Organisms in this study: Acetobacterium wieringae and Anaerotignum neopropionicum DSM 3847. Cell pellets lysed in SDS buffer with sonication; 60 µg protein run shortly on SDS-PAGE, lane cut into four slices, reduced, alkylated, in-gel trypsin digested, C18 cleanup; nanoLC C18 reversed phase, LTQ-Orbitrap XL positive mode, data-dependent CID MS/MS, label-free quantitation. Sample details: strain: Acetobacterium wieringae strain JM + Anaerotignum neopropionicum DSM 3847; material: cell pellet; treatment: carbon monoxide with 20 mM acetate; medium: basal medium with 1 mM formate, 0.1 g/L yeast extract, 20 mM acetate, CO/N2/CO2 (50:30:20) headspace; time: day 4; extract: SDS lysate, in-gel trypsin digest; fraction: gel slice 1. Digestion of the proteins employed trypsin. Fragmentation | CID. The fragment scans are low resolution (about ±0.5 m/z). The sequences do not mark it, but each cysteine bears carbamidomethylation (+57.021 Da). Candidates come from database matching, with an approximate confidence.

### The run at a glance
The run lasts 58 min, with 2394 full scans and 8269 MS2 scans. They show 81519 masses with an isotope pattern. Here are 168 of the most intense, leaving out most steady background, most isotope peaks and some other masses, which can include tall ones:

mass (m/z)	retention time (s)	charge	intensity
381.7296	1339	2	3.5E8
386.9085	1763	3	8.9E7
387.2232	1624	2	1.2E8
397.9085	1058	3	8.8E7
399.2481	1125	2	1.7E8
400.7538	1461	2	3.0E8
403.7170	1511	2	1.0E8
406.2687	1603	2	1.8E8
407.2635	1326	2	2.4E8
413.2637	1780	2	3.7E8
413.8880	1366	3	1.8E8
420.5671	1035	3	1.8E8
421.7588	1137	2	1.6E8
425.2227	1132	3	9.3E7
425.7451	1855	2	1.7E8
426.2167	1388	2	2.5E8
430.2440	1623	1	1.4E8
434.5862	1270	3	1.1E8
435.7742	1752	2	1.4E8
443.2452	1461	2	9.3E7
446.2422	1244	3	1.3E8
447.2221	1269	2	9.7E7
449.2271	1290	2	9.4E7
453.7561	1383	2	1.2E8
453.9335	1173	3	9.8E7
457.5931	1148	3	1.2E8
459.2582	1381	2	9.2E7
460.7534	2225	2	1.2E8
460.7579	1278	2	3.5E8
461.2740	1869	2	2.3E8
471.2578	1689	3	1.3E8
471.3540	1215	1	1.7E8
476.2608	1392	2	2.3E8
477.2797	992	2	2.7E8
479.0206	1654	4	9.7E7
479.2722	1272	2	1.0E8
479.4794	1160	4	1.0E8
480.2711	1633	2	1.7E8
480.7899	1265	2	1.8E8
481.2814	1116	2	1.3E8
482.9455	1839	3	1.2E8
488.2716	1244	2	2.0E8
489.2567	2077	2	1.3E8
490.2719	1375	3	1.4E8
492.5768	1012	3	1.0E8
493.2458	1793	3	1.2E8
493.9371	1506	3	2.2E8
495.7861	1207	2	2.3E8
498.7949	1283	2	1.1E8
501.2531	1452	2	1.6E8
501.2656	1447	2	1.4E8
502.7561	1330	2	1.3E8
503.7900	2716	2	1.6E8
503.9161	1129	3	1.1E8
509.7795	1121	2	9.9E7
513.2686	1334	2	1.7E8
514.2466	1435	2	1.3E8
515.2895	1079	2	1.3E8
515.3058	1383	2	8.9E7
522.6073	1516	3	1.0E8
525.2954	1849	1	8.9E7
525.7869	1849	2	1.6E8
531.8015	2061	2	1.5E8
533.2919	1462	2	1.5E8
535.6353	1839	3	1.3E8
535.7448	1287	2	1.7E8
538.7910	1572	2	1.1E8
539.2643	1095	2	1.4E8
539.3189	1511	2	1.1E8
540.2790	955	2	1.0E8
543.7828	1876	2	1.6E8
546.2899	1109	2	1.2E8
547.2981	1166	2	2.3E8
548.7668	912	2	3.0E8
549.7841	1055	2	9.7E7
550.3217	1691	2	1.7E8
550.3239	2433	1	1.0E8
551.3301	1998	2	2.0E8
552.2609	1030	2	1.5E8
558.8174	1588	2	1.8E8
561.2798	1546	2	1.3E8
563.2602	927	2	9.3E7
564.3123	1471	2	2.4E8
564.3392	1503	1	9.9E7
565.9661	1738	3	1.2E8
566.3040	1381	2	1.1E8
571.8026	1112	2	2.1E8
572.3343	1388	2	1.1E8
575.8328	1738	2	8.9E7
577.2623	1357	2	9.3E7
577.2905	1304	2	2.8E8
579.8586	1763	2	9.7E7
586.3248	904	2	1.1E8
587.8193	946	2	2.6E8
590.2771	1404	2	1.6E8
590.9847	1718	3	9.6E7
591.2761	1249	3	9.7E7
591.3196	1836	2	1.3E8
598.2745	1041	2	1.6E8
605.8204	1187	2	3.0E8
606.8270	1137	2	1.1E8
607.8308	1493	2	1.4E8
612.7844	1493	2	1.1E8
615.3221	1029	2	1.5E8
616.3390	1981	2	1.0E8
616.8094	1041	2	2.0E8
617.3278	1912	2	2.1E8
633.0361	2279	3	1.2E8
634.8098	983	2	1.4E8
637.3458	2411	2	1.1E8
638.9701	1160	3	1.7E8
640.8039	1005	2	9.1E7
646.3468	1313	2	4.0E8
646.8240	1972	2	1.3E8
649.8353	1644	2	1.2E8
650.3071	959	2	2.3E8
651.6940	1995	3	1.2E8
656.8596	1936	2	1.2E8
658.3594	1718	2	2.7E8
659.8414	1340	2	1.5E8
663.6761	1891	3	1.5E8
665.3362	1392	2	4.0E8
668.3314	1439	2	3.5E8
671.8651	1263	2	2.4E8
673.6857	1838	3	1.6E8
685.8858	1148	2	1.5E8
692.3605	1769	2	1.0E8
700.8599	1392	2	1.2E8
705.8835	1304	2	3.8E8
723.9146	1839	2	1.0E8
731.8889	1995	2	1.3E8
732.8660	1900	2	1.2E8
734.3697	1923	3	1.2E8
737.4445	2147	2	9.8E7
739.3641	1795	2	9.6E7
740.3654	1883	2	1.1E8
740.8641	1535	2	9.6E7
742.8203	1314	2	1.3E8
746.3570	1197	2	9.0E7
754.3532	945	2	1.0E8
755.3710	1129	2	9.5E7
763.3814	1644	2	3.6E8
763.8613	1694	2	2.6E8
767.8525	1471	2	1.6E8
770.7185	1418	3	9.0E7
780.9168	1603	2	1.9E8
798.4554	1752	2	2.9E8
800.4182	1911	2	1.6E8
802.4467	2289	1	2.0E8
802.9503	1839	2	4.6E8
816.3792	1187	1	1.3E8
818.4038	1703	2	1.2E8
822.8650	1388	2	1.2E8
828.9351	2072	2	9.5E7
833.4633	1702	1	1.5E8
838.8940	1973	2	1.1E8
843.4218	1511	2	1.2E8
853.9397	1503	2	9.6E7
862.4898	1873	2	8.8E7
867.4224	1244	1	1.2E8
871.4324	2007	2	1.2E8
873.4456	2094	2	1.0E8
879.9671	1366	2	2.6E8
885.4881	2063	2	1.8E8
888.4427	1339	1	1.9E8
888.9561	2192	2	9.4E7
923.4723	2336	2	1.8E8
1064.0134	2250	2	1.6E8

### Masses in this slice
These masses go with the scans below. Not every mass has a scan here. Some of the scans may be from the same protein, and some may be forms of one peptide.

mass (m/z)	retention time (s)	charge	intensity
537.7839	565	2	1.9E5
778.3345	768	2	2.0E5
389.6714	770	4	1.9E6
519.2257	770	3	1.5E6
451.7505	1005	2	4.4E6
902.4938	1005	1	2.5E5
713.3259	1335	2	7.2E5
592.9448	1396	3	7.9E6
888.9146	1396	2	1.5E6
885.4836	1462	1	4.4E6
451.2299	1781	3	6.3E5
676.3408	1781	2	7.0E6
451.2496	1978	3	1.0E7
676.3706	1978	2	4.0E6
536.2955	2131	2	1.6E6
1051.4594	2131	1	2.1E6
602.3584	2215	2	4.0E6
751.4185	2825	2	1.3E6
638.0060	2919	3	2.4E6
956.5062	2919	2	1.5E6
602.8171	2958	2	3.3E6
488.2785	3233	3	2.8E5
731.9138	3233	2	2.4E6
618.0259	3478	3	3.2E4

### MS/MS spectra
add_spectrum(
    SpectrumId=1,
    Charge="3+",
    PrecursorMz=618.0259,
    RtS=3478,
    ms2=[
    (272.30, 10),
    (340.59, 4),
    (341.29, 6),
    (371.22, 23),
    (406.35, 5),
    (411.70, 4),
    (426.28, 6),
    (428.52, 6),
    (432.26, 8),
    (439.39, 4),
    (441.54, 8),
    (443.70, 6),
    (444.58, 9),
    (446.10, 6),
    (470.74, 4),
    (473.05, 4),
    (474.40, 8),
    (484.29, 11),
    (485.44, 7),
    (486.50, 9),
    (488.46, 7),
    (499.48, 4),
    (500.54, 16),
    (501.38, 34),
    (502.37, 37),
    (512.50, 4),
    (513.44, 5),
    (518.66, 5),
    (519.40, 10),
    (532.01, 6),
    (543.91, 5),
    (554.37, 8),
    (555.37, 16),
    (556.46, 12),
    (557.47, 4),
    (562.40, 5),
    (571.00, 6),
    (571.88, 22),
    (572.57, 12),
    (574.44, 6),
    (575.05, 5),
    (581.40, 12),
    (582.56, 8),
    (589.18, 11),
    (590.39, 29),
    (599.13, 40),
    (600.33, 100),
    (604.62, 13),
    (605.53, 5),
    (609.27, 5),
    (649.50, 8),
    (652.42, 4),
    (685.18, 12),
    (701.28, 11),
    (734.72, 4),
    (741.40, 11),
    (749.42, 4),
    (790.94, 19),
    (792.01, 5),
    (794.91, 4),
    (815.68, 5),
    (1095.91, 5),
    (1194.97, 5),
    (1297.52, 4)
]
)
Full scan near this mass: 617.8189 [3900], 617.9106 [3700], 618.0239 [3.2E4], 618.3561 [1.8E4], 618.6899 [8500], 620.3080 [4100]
First choice: SNAIDVIVIDSVAALVPR
Est. probability: 90%
Fragment annotation:
ion	m/z
b(6)	600.33
b(5)	501.38
y(3)	371.22
b(16)++ or y(15)++	790.94
y(5)	555.37
b(14)++	685.18
y(4)	484.29
b(15)++	741.40
y(2)	272.30
b(13)++	649.50
b(13)	1297.52

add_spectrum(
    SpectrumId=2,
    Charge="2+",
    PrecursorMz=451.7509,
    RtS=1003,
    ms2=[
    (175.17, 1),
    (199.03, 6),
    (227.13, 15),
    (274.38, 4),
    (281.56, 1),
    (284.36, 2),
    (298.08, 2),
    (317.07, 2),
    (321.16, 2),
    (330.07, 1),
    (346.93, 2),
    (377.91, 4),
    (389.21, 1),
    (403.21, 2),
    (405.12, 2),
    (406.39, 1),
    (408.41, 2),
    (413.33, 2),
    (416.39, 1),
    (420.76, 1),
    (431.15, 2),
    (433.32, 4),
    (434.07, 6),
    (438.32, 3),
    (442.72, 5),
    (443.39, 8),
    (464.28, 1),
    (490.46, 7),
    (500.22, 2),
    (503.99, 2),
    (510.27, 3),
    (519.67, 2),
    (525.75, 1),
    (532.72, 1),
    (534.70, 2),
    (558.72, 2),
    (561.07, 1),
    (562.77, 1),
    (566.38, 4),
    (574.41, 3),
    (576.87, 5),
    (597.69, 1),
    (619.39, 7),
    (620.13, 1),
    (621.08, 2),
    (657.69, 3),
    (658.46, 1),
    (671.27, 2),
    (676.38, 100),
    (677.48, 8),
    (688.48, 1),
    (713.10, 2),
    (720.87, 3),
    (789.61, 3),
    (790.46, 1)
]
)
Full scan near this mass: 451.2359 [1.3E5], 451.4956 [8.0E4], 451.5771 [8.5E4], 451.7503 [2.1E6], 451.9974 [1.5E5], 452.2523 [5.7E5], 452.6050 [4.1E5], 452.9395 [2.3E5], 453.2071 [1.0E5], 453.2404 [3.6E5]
First choice: ILGESEVR
Est. probability: 99%
Fragment annotation:
ion	m/z
y(6)	676.38
b(2)	227.13
y(6) isotope	677.48
y(4)	490.46
y(5)	619.39
y(2)	274.38
y(7)	789.61
y(3)	403.21
b(3)	284.36
y(7) isotope	790.46

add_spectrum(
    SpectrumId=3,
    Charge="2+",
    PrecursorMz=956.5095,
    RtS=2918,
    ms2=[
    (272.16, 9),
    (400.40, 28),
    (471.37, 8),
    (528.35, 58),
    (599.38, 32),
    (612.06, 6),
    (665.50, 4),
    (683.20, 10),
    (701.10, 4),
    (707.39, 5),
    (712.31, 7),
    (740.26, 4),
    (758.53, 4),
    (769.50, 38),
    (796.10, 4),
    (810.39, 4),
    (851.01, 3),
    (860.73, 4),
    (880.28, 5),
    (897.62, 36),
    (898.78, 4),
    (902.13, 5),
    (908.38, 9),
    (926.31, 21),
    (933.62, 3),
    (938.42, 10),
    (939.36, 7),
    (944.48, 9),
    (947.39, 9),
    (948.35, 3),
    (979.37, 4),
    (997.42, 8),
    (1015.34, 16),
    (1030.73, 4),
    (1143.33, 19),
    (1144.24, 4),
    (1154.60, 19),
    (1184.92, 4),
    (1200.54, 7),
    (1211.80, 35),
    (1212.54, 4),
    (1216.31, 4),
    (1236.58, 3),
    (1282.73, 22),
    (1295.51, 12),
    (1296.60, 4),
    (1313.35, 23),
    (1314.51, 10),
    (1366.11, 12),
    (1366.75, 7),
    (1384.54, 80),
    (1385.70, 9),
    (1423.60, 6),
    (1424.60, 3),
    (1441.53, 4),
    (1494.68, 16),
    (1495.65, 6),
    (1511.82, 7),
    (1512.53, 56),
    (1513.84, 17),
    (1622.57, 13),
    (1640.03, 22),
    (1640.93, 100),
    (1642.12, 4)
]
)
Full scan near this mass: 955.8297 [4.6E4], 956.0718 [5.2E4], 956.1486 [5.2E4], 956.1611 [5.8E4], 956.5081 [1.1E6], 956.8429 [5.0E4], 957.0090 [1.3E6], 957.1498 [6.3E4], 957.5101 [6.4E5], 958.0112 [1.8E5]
First choice: SSLLSAAAGWAQGLAGAQPR
Est. probability: 99%
Fragment annotation:
ion	m/z
b(18)	1640.93
b(15)	1384.54
y(5)	528.35
y(8)	769.50
y(9)	897.62
y(12)	1211.80
y(6)	599.38
y(3)	400.40
y(13)	1282.73
y(11)	1154.60
b(17)-H2O or y(16)-NH3	1494.68
b(11)	1015.34
b(8)-H2O	683.20
b(15) isotope	1385.70
precursor-H2O++	947.39
b(10)	944.48
y(2)	272.16
b(11)-H2O	997.42
y(4)	471.37
y(7)	712.31
b(13)	1200.54
y(16)	1511.82
b(15)-H2O	1366.75
b(16)-H2O	1423.60
b(9)	758.53
b(9)-H2O	740.26
b(18) isotope	1642.12
y(9) isotope	898.78
b(16)-H2O isotope	1424.60

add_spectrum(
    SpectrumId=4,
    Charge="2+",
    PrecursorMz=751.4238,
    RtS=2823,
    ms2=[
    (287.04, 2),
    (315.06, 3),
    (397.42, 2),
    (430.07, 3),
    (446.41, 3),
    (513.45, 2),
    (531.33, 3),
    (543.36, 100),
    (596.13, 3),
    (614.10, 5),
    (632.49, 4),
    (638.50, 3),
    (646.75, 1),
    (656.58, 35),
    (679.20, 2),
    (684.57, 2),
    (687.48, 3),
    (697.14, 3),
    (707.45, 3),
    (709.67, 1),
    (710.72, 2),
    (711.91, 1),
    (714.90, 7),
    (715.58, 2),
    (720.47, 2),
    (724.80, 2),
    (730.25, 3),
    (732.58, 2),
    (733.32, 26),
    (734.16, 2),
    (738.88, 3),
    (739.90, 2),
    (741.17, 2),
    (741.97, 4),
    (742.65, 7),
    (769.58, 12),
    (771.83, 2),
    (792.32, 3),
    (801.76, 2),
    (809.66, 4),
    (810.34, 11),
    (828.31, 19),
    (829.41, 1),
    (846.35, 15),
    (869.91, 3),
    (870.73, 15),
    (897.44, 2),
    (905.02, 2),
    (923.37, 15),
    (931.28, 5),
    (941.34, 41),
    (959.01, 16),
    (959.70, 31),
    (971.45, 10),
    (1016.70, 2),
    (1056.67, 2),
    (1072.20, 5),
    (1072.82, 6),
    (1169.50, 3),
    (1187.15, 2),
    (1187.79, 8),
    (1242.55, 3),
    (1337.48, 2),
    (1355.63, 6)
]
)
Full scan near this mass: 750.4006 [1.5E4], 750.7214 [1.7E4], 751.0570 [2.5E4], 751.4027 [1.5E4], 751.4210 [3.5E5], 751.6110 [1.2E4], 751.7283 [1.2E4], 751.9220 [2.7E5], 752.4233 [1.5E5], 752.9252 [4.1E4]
First choice: SGGLDTTTIIPWLK
Est. probability: 90%
Fragment annotation:
ion	m/z
y(4)	543.36
b(10)-H2O	941.34
y(5)	656.58
b(10)	959.70
b(8)	733.32
b(9)-H2O	828.31
y(7)	870.73
b(9)	846.35
y(6)	769.58
y(8)	971.45
y(10)	1187.79
precursor-H2O++	742.65
b(13)	1355.63
y(9)	1072.82
b(7)	632.49
b(12)	1242.55
b(6)	531.33
b(5)	430.07
y(5)-H2O	638.50
b(4)	315.06
y(3)	446.41
b(6)-H2O	513.45
b(11)	1056.67
b(8) isotope	734.16
b(9)-H2O isotope	829.41

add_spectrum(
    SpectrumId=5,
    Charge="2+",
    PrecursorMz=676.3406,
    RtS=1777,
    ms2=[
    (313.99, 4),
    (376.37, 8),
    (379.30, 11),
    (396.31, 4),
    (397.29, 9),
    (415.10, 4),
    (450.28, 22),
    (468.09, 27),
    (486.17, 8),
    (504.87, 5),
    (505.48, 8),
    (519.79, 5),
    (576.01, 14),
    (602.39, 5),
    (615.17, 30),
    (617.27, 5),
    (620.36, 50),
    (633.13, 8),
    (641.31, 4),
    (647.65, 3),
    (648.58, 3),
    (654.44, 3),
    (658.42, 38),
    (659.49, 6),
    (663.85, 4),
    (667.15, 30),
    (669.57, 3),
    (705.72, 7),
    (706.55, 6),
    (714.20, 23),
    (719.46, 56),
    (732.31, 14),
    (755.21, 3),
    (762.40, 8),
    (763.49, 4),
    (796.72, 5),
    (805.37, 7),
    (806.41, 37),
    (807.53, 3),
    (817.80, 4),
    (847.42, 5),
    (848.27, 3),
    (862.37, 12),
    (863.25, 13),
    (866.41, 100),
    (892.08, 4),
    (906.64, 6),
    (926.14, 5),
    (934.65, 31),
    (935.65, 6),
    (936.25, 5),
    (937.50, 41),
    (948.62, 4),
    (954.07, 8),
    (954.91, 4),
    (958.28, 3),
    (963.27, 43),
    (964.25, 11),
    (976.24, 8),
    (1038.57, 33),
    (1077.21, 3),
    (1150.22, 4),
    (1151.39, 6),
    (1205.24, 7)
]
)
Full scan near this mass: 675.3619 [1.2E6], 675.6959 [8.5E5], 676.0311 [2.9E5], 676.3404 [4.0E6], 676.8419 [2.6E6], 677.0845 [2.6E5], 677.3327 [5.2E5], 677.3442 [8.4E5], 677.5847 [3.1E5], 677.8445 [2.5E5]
First choice: EALTAFVDETQK
Est. probability: 99%
Fragment annotation:
ion	m/z
y(7)	866.41
y(6)	719.46
y(5)	620.36
y(8)	937.50
y(9)	1038.57
precursor-H2O++	667.15
b(6)-H2O	615.17
b(5)-H2O	468.09
b(7)	732.31
b(4)-H2O	397.29
y(4)	505.48
y(3)	376.37
b(5)	486.17
b(8)	847.42
y(5)-H2O	602.39
b(8) isotope	848.27

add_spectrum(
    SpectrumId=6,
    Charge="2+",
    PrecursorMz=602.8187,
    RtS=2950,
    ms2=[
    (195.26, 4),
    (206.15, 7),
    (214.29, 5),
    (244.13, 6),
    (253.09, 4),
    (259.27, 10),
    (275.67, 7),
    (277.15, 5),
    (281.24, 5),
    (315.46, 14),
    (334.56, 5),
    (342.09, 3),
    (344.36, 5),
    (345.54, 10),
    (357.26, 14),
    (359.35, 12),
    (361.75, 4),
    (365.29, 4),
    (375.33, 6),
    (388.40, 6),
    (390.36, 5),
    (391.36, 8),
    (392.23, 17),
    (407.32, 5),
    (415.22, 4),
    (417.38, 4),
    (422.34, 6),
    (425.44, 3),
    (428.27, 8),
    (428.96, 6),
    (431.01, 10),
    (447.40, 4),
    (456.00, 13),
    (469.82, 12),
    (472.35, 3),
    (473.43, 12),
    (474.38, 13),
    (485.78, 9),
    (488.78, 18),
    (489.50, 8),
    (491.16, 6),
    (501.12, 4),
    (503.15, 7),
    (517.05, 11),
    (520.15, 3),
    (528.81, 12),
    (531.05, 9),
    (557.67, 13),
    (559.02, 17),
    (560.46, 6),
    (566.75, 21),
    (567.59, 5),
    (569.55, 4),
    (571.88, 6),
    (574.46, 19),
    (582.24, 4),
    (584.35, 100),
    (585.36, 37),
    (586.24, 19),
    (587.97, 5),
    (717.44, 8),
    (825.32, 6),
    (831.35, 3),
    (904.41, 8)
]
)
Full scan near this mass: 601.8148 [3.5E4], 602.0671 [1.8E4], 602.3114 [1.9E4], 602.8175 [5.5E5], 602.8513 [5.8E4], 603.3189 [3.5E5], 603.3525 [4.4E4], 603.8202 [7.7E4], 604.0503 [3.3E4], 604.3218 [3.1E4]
First choice: unknown

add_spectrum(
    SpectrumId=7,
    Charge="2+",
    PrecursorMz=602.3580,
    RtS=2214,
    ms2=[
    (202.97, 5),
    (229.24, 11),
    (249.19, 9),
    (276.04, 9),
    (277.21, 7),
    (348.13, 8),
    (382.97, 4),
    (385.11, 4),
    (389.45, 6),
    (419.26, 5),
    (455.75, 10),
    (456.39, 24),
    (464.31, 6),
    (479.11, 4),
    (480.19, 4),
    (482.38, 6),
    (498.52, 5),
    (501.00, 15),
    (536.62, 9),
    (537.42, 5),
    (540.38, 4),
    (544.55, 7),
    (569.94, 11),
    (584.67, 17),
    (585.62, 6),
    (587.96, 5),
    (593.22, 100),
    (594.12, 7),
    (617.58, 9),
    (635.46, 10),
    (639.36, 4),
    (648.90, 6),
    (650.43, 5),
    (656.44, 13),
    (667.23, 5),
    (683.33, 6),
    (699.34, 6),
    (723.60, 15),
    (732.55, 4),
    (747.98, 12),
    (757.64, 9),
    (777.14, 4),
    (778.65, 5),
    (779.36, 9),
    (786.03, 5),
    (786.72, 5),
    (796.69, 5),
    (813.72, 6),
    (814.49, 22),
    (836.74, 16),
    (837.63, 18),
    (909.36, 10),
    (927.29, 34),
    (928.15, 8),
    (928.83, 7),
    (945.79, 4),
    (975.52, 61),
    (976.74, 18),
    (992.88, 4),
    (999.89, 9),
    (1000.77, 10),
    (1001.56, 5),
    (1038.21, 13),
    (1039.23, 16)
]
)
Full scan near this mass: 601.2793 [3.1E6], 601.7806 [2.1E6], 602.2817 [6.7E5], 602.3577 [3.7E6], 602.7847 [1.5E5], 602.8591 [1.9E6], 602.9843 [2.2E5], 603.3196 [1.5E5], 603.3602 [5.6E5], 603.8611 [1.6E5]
First choice: YLLGTSLARPL
Est. probability: 99%
Fragment annotation:
ion	m/z
precursor-H2O++	593.22
b(9)	975.52
y(9)	927.29
y(4)	456.39
y(8)	814.49
y(6)	656.44
y(2)	229.24
b(6)	635.46
a(2)	249.19
y(7)	757.64
y(9) isotope	928.15
y(9)++	464.31
a(4)	419.26
y(3)	385.11
y(6)-NH3	639.36

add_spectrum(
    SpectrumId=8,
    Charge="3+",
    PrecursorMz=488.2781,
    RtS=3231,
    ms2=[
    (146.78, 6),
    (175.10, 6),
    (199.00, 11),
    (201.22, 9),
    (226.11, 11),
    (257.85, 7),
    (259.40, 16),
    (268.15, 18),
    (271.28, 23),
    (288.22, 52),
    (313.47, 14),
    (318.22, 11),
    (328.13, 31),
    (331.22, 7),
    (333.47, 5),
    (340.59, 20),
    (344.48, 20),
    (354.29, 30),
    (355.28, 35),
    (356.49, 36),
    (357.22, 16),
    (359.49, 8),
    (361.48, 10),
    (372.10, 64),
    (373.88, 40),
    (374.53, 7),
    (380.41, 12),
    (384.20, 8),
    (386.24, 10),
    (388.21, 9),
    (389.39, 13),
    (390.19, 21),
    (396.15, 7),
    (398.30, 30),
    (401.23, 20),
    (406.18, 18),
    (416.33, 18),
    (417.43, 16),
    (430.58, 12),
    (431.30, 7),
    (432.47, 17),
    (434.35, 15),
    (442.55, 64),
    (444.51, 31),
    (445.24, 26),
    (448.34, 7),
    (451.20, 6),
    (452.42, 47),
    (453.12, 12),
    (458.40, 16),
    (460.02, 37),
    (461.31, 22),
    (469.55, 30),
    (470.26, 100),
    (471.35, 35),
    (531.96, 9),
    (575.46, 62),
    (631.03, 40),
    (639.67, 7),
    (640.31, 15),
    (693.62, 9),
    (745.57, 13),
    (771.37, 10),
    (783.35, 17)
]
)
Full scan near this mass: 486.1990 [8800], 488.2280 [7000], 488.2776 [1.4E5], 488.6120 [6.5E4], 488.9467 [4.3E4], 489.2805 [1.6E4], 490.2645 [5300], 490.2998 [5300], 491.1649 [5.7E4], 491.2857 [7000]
First choice: ALGAFLDTVVDTLK
Est. probability: 90%
Fragment annotation:
ion	m/z
y(5)	575.46
y(5)++	288.22
b(9)++	444.51
y(12)++	640.31
b(8)-H2O++	386.24
y(7)++	388.21

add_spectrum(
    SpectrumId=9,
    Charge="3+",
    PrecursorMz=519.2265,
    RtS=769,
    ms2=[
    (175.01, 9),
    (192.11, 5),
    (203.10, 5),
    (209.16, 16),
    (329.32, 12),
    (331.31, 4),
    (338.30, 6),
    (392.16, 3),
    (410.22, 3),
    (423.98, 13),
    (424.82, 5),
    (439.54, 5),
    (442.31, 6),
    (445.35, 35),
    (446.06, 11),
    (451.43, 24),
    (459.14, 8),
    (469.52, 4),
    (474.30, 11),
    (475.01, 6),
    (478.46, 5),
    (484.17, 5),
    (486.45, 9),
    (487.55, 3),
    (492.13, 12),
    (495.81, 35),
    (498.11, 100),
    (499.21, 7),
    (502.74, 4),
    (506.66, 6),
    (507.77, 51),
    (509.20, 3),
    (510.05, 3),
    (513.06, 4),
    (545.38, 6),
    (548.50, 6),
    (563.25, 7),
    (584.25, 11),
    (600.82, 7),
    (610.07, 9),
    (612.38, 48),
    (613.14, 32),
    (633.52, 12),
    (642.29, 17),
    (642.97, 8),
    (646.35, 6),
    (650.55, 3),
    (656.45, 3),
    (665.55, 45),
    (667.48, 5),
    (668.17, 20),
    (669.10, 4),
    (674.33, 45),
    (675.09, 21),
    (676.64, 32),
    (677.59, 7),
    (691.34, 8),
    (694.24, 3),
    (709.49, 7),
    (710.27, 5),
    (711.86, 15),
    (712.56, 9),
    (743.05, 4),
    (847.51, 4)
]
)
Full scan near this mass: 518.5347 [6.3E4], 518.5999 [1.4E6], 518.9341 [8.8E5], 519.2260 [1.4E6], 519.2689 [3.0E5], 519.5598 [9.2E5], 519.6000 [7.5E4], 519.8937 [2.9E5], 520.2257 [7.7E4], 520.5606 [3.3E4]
First choice: AHEELEHM(+15.99)CLDR
Est. probability: 99%
Fragment annotation:
ion	m/z
y(10)++	674.33
y(11)+++	495.81
b(2)	209.16
b(7)++	423.98
y(9)++	610.07
y(1)	175.01
b(6)	709.49
y(4)	563.25
b(3)	338.30
y(11)++	743.05

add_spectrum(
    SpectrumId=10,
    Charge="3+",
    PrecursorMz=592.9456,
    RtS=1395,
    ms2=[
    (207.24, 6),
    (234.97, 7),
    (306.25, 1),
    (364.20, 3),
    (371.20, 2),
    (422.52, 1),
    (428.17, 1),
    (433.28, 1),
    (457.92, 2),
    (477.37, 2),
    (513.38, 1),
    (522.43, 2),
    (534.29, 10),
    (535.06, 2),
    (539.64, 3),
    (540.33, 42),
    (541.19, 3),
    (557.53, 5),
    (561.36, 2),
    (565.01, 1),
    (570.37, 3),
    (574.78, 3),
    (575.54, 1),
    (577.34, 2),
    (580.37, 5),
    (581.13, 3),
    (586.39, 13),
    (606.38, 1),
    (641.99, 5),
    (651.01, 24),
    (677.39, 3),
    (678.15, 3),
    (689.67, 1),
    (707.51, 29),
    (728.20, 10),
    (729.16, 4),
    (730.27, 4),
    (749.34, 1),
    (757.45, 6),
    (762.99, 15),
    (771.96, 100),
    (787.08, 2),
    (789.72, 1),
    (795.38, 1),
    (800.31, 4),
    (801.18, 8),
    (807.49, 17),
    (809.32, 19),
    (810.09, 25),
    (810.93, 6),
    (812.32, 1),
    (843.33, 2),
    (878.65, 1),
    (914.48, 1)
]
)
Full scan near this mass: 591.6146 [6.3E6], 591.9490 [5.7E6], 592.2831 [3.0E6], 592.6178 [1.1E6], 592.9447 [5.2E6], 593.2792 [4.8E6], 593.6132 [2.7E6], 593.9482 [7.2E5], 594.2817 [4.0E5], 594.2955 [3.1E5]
First choice: YAELEGAEAICHGATGK
Est. probability: 99%
Fragment annotation:
ion	m/z
y(15)++	771.96
y(14)++	707.51
y(13)++	651.01
y(16)++	807.49
y(15)-H2O++	762.99
y(12)++	586.39
b(2)	234.97
a(2)	207.24
y(7)	730.27
y(6)	570.37
b(3)	364.20
b(4)	477.37
y(10)++	522.43
y(9)++	457.92

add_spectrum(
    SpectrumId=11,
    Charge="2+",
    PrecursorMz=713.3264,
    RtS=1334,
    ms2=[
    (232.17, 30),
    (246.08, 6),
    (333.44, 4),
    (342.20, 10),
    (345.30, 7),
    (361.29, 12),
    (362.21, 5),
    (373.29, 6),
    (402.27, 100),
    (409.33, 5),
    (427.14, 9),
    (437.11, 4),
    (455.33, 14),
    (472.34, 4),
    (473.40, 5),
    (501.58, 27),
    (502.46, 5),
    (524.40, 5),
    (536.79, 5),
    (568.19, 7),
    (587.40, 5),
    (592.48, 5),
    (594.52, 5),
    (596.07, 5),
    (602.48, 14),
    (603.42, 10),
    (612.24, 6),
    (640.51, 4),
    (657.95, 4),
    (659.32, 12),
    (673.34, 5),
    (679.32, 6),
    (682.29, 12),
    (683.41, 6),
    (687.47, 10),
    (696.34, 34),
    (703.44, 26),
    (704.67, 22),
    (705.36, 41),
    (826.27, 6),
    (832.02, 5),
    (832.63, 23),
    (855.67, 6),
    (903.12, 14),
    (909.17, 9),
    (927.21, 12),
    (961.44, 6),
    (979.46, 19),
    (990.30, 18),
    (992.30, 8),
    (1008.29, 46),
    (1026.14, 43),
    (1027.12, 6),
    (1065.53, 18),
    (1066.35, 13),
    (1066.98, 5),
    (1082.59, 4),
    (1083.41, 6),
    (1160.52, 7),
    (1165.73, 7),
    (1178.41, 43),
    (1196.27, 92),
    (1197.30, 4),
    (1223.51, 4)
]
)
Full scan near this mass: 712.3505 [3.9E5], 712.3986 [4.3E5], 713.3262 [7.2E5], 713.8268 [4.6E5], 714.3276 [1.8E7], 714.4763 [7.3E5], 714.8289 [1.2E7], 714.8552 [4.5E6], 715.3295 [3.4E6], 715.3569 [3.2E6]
First choice: M(+15.99)NVYDEANNLAR
Est. probability: 90%
Fragment annotation:
ion	m/z
y(9)	1065.53
y(4)-H2O	455.33
y(9) isotope	1066.35
b(3)	361.29
y(3)-NH3	342.20
y(2)	246.08
y(4)	473.40
y(5)	587.40
a(11)	1223.51

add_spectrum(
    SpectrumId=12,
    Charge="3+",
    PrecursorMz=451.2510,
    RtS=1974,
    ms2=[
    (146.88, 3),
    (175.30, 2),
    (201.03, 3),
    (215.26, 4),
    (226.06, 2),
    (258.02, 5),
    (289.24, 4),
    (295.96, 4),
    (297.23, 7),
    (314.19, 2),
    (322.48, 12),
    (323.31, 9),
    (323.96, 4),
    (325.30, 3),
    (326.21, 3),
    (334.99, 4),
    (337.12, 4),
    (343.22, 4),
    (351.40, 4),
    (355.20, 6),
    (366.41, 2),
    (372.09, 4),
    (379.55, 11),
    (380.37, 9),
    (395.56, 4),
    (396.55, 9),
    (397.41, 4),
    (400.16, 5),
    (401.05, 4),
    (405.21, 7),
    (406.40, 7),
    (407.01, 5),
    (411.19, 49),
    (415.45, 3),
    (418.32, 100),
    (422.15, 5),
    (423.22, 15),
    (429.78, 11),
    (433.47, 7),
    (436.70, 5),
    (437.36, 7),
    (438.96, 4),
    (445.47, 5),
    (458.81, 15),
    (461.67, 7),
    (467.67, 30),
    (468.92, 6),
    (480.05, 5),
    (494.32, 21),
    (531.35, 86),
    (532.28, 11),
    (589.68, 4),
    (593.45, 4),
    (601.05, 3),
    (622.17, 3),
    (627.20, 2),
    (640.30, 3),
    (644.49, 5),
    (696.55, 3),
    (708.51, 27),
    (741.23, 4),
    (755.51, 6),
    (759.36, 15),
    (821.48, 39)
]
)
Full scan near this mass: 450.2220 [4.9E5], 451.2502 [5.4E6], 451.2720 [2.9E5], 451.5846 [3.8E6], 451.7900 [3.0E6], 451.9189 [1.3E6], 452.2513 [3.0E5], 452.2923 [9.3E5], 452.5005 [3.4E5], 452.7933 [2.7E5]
First choice: HSIGVVDLIENR
Est. probability: 99%
Fragment annotation:
ion	m/z
y(3)	418.32
y(4)	531.35
b(8)++	411.19
b(8)	821.48
b(9)++	467.67
b(7)	708.51
b(5)	494.32
b(9)-H2O++	458.81
y(6)	759.36
y(7)++	429.78
b(6)++	297.23
y(5)	644.49
b(6)	593.45
y(2)	289.24

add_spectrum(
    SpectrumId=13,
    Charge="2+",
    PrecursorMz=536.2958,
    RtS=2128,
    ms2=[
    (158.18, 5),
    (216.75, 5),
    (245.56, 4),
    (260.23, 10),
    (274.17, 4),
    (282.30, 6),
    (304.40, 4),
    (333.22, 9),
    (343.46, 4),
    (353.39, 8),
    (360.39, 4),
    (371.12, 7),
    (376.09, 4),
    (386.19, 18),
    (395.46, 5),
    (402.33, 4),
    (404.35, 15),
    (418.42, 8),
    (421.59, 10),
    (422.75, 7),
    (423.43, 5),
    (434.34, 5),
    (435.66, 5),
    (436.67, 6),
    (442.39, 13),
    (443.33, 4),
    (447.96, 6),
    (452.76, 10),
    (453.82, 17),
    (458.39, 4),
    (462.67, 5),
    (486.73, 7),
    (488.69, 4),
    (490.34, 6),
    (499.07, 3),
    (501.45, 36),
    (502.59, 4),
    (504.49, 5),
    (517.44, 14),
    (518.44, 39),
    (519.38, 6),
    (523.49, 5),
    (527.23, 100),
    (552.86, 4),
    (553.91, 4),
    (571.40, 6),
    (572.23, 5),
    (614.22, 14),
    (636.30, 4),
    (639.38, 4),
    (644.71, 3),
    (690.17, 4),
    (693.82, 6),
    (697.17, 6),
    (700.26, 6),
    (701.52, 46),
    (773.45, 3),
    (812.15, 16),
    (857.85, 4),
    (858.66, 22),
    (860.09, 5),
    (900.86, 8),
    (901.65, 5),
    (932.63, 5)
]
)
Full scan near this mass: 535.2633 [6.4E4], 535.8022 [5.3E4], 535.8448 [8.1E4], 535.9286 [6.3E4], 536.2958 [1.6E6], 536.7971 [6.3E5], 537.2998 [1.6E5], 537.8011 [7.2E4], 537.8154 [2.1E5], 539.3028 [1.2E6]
First choice: no confident match

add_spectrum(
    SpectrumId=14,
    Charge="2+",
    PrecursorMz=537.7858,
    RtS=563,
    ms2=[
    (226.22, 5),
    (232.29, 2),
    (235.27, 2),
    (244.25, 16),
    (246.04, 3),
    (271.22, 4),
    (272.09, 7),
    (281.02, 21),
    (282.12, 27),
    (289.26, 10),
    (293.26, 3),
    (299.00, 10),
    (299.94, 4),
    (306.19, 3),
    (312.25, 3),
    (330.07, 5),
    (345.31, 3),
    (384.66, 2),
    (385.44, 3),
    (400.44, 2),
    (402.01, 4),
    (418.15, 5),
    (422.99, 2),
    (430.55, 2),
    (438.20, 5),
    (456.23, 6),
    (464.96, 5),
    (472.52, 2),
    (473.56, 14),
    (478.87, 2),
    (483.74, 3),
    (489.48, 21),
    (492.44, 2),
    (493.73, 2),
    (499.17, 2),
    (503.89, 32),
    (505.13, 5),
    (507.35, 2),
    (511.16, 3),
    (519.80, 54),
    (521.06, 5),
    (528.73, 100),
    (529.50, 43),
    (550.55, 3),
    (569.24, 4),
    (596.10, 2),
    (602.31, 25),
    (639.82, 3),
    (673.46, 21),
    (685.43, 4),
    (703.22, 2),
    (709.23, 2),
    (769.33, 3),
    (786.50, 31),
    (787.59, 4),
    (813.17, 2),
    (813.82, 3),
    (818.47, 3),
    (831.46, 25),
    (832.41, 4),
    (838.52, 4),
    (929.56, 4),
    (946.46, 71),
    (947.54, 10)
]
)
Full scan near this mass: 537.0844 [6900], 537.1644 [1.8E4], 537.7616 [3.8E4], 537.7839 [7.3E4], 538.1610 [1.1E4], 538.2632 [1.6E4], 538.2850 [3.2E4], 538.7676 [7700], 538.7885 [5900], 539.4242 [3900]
First choice: KCLAETGAPK
Est. probability: 99%
Fragment annotation:
ion	m/z
precursor-H2O++	528.73
y(9)	946.46
y(8)	786.50
y(6) or b(5)	602.31
b(8)	831.46
y(7)	673.46
y(2)	244.25
b(4) or y(5)	473.56
b(2)	289.26
y(9) isotope	947.54
b(2)-NH3	272.09
y(2)-H2O	226.22
b(2)-H2O	271.22
y(8) isotope	787.59
b(8) isotope	832.41
b(6)-H2O	685.43
y(9)-NH3	929.56

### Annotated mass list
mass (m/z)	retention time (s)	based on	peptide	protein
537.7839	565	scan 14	KCLAETGAPK	Desulfoferrodoxin (A0ABY6HCI9)
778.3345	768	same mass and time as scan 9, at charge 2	AHEELEHM(+15.99)CLDR	argG
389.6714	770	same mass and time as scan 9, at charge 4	AHEELEHM(+15.99)CLDR	argG
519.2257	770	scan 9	AHEELEHM(+15.99)CLDR	argG
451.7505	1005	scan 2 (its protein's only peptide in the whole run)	ILGESEVR	Nucleoside triphosphate pyrophosphohydrolase (A0A5D0WVT2) (rests on one peptide)
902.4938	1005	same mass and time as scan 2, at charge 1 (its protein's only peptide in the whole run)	ILGESEVR	Nucleoside triphosphate pyrophosphohydrolase (A0A5D0WVT2) (rests on one peptide)
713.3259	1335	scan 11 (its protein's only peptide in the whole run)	M(+15.99)NVYDEANNLAR	UPF0342 protein ACWI_17450 (A0A1F2PI44) (rests on one peptide)
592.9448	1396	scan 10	YAELEGAEAICHGATGK	argG
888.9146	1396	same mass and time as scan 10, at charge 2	YAELEGAEAICHGATGK	argG
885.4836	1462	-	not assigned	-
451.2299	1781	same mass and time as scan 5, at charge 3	EALTAFVDETQK	argG
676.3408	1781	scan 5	EALTAFVDETQK	argG
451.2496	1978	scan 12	HSIGVVDLIENR	argG
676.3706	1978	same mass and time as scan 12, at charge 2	HSIGVVDLIENR	argG
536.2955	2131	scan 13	not assigned	-
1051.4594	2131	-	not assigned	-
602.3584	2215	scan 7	YLLGTSLARPL	argG
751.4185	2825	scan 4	SGGLDTTTIIPWLK	argG
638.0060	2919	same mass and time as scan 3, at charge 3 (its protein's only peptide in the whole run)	SSLLSAAAGWAQGLAGAQPR	VCBS repeat-containing protein (A0ABY6HFF3) (rests on one peptide)
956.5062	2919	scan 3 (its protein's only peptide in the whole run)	SSLLSAAAGWAQGLAGAQPR	VCBS repeat-containing protein (A0ABY6HFF3) (rests on one peptide)
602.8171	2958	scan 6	not assigned	-
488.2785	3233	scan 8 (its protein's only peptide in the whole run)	ALGAFLDTVVDTLK	hup (rests on one peptide)
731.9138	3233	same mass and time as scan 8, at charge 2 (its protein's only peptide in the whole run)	ALGAFLDTVVDTLK	hup (rests on one peptide)
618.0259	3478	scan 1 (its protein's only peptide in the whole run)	SNAIDVIVIDSVAALVPR	recA (rests on one peptide)

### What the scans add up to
- Scans 4, 5, 7, 9, 10 and 12: 6 peptides of Argininosuccinate synthase (argG, A0A1F2PKQ5). These scans cover residues 10-23, 86-96, 104-120, 252-263, 284-295 and 323-334 of its 405 residues.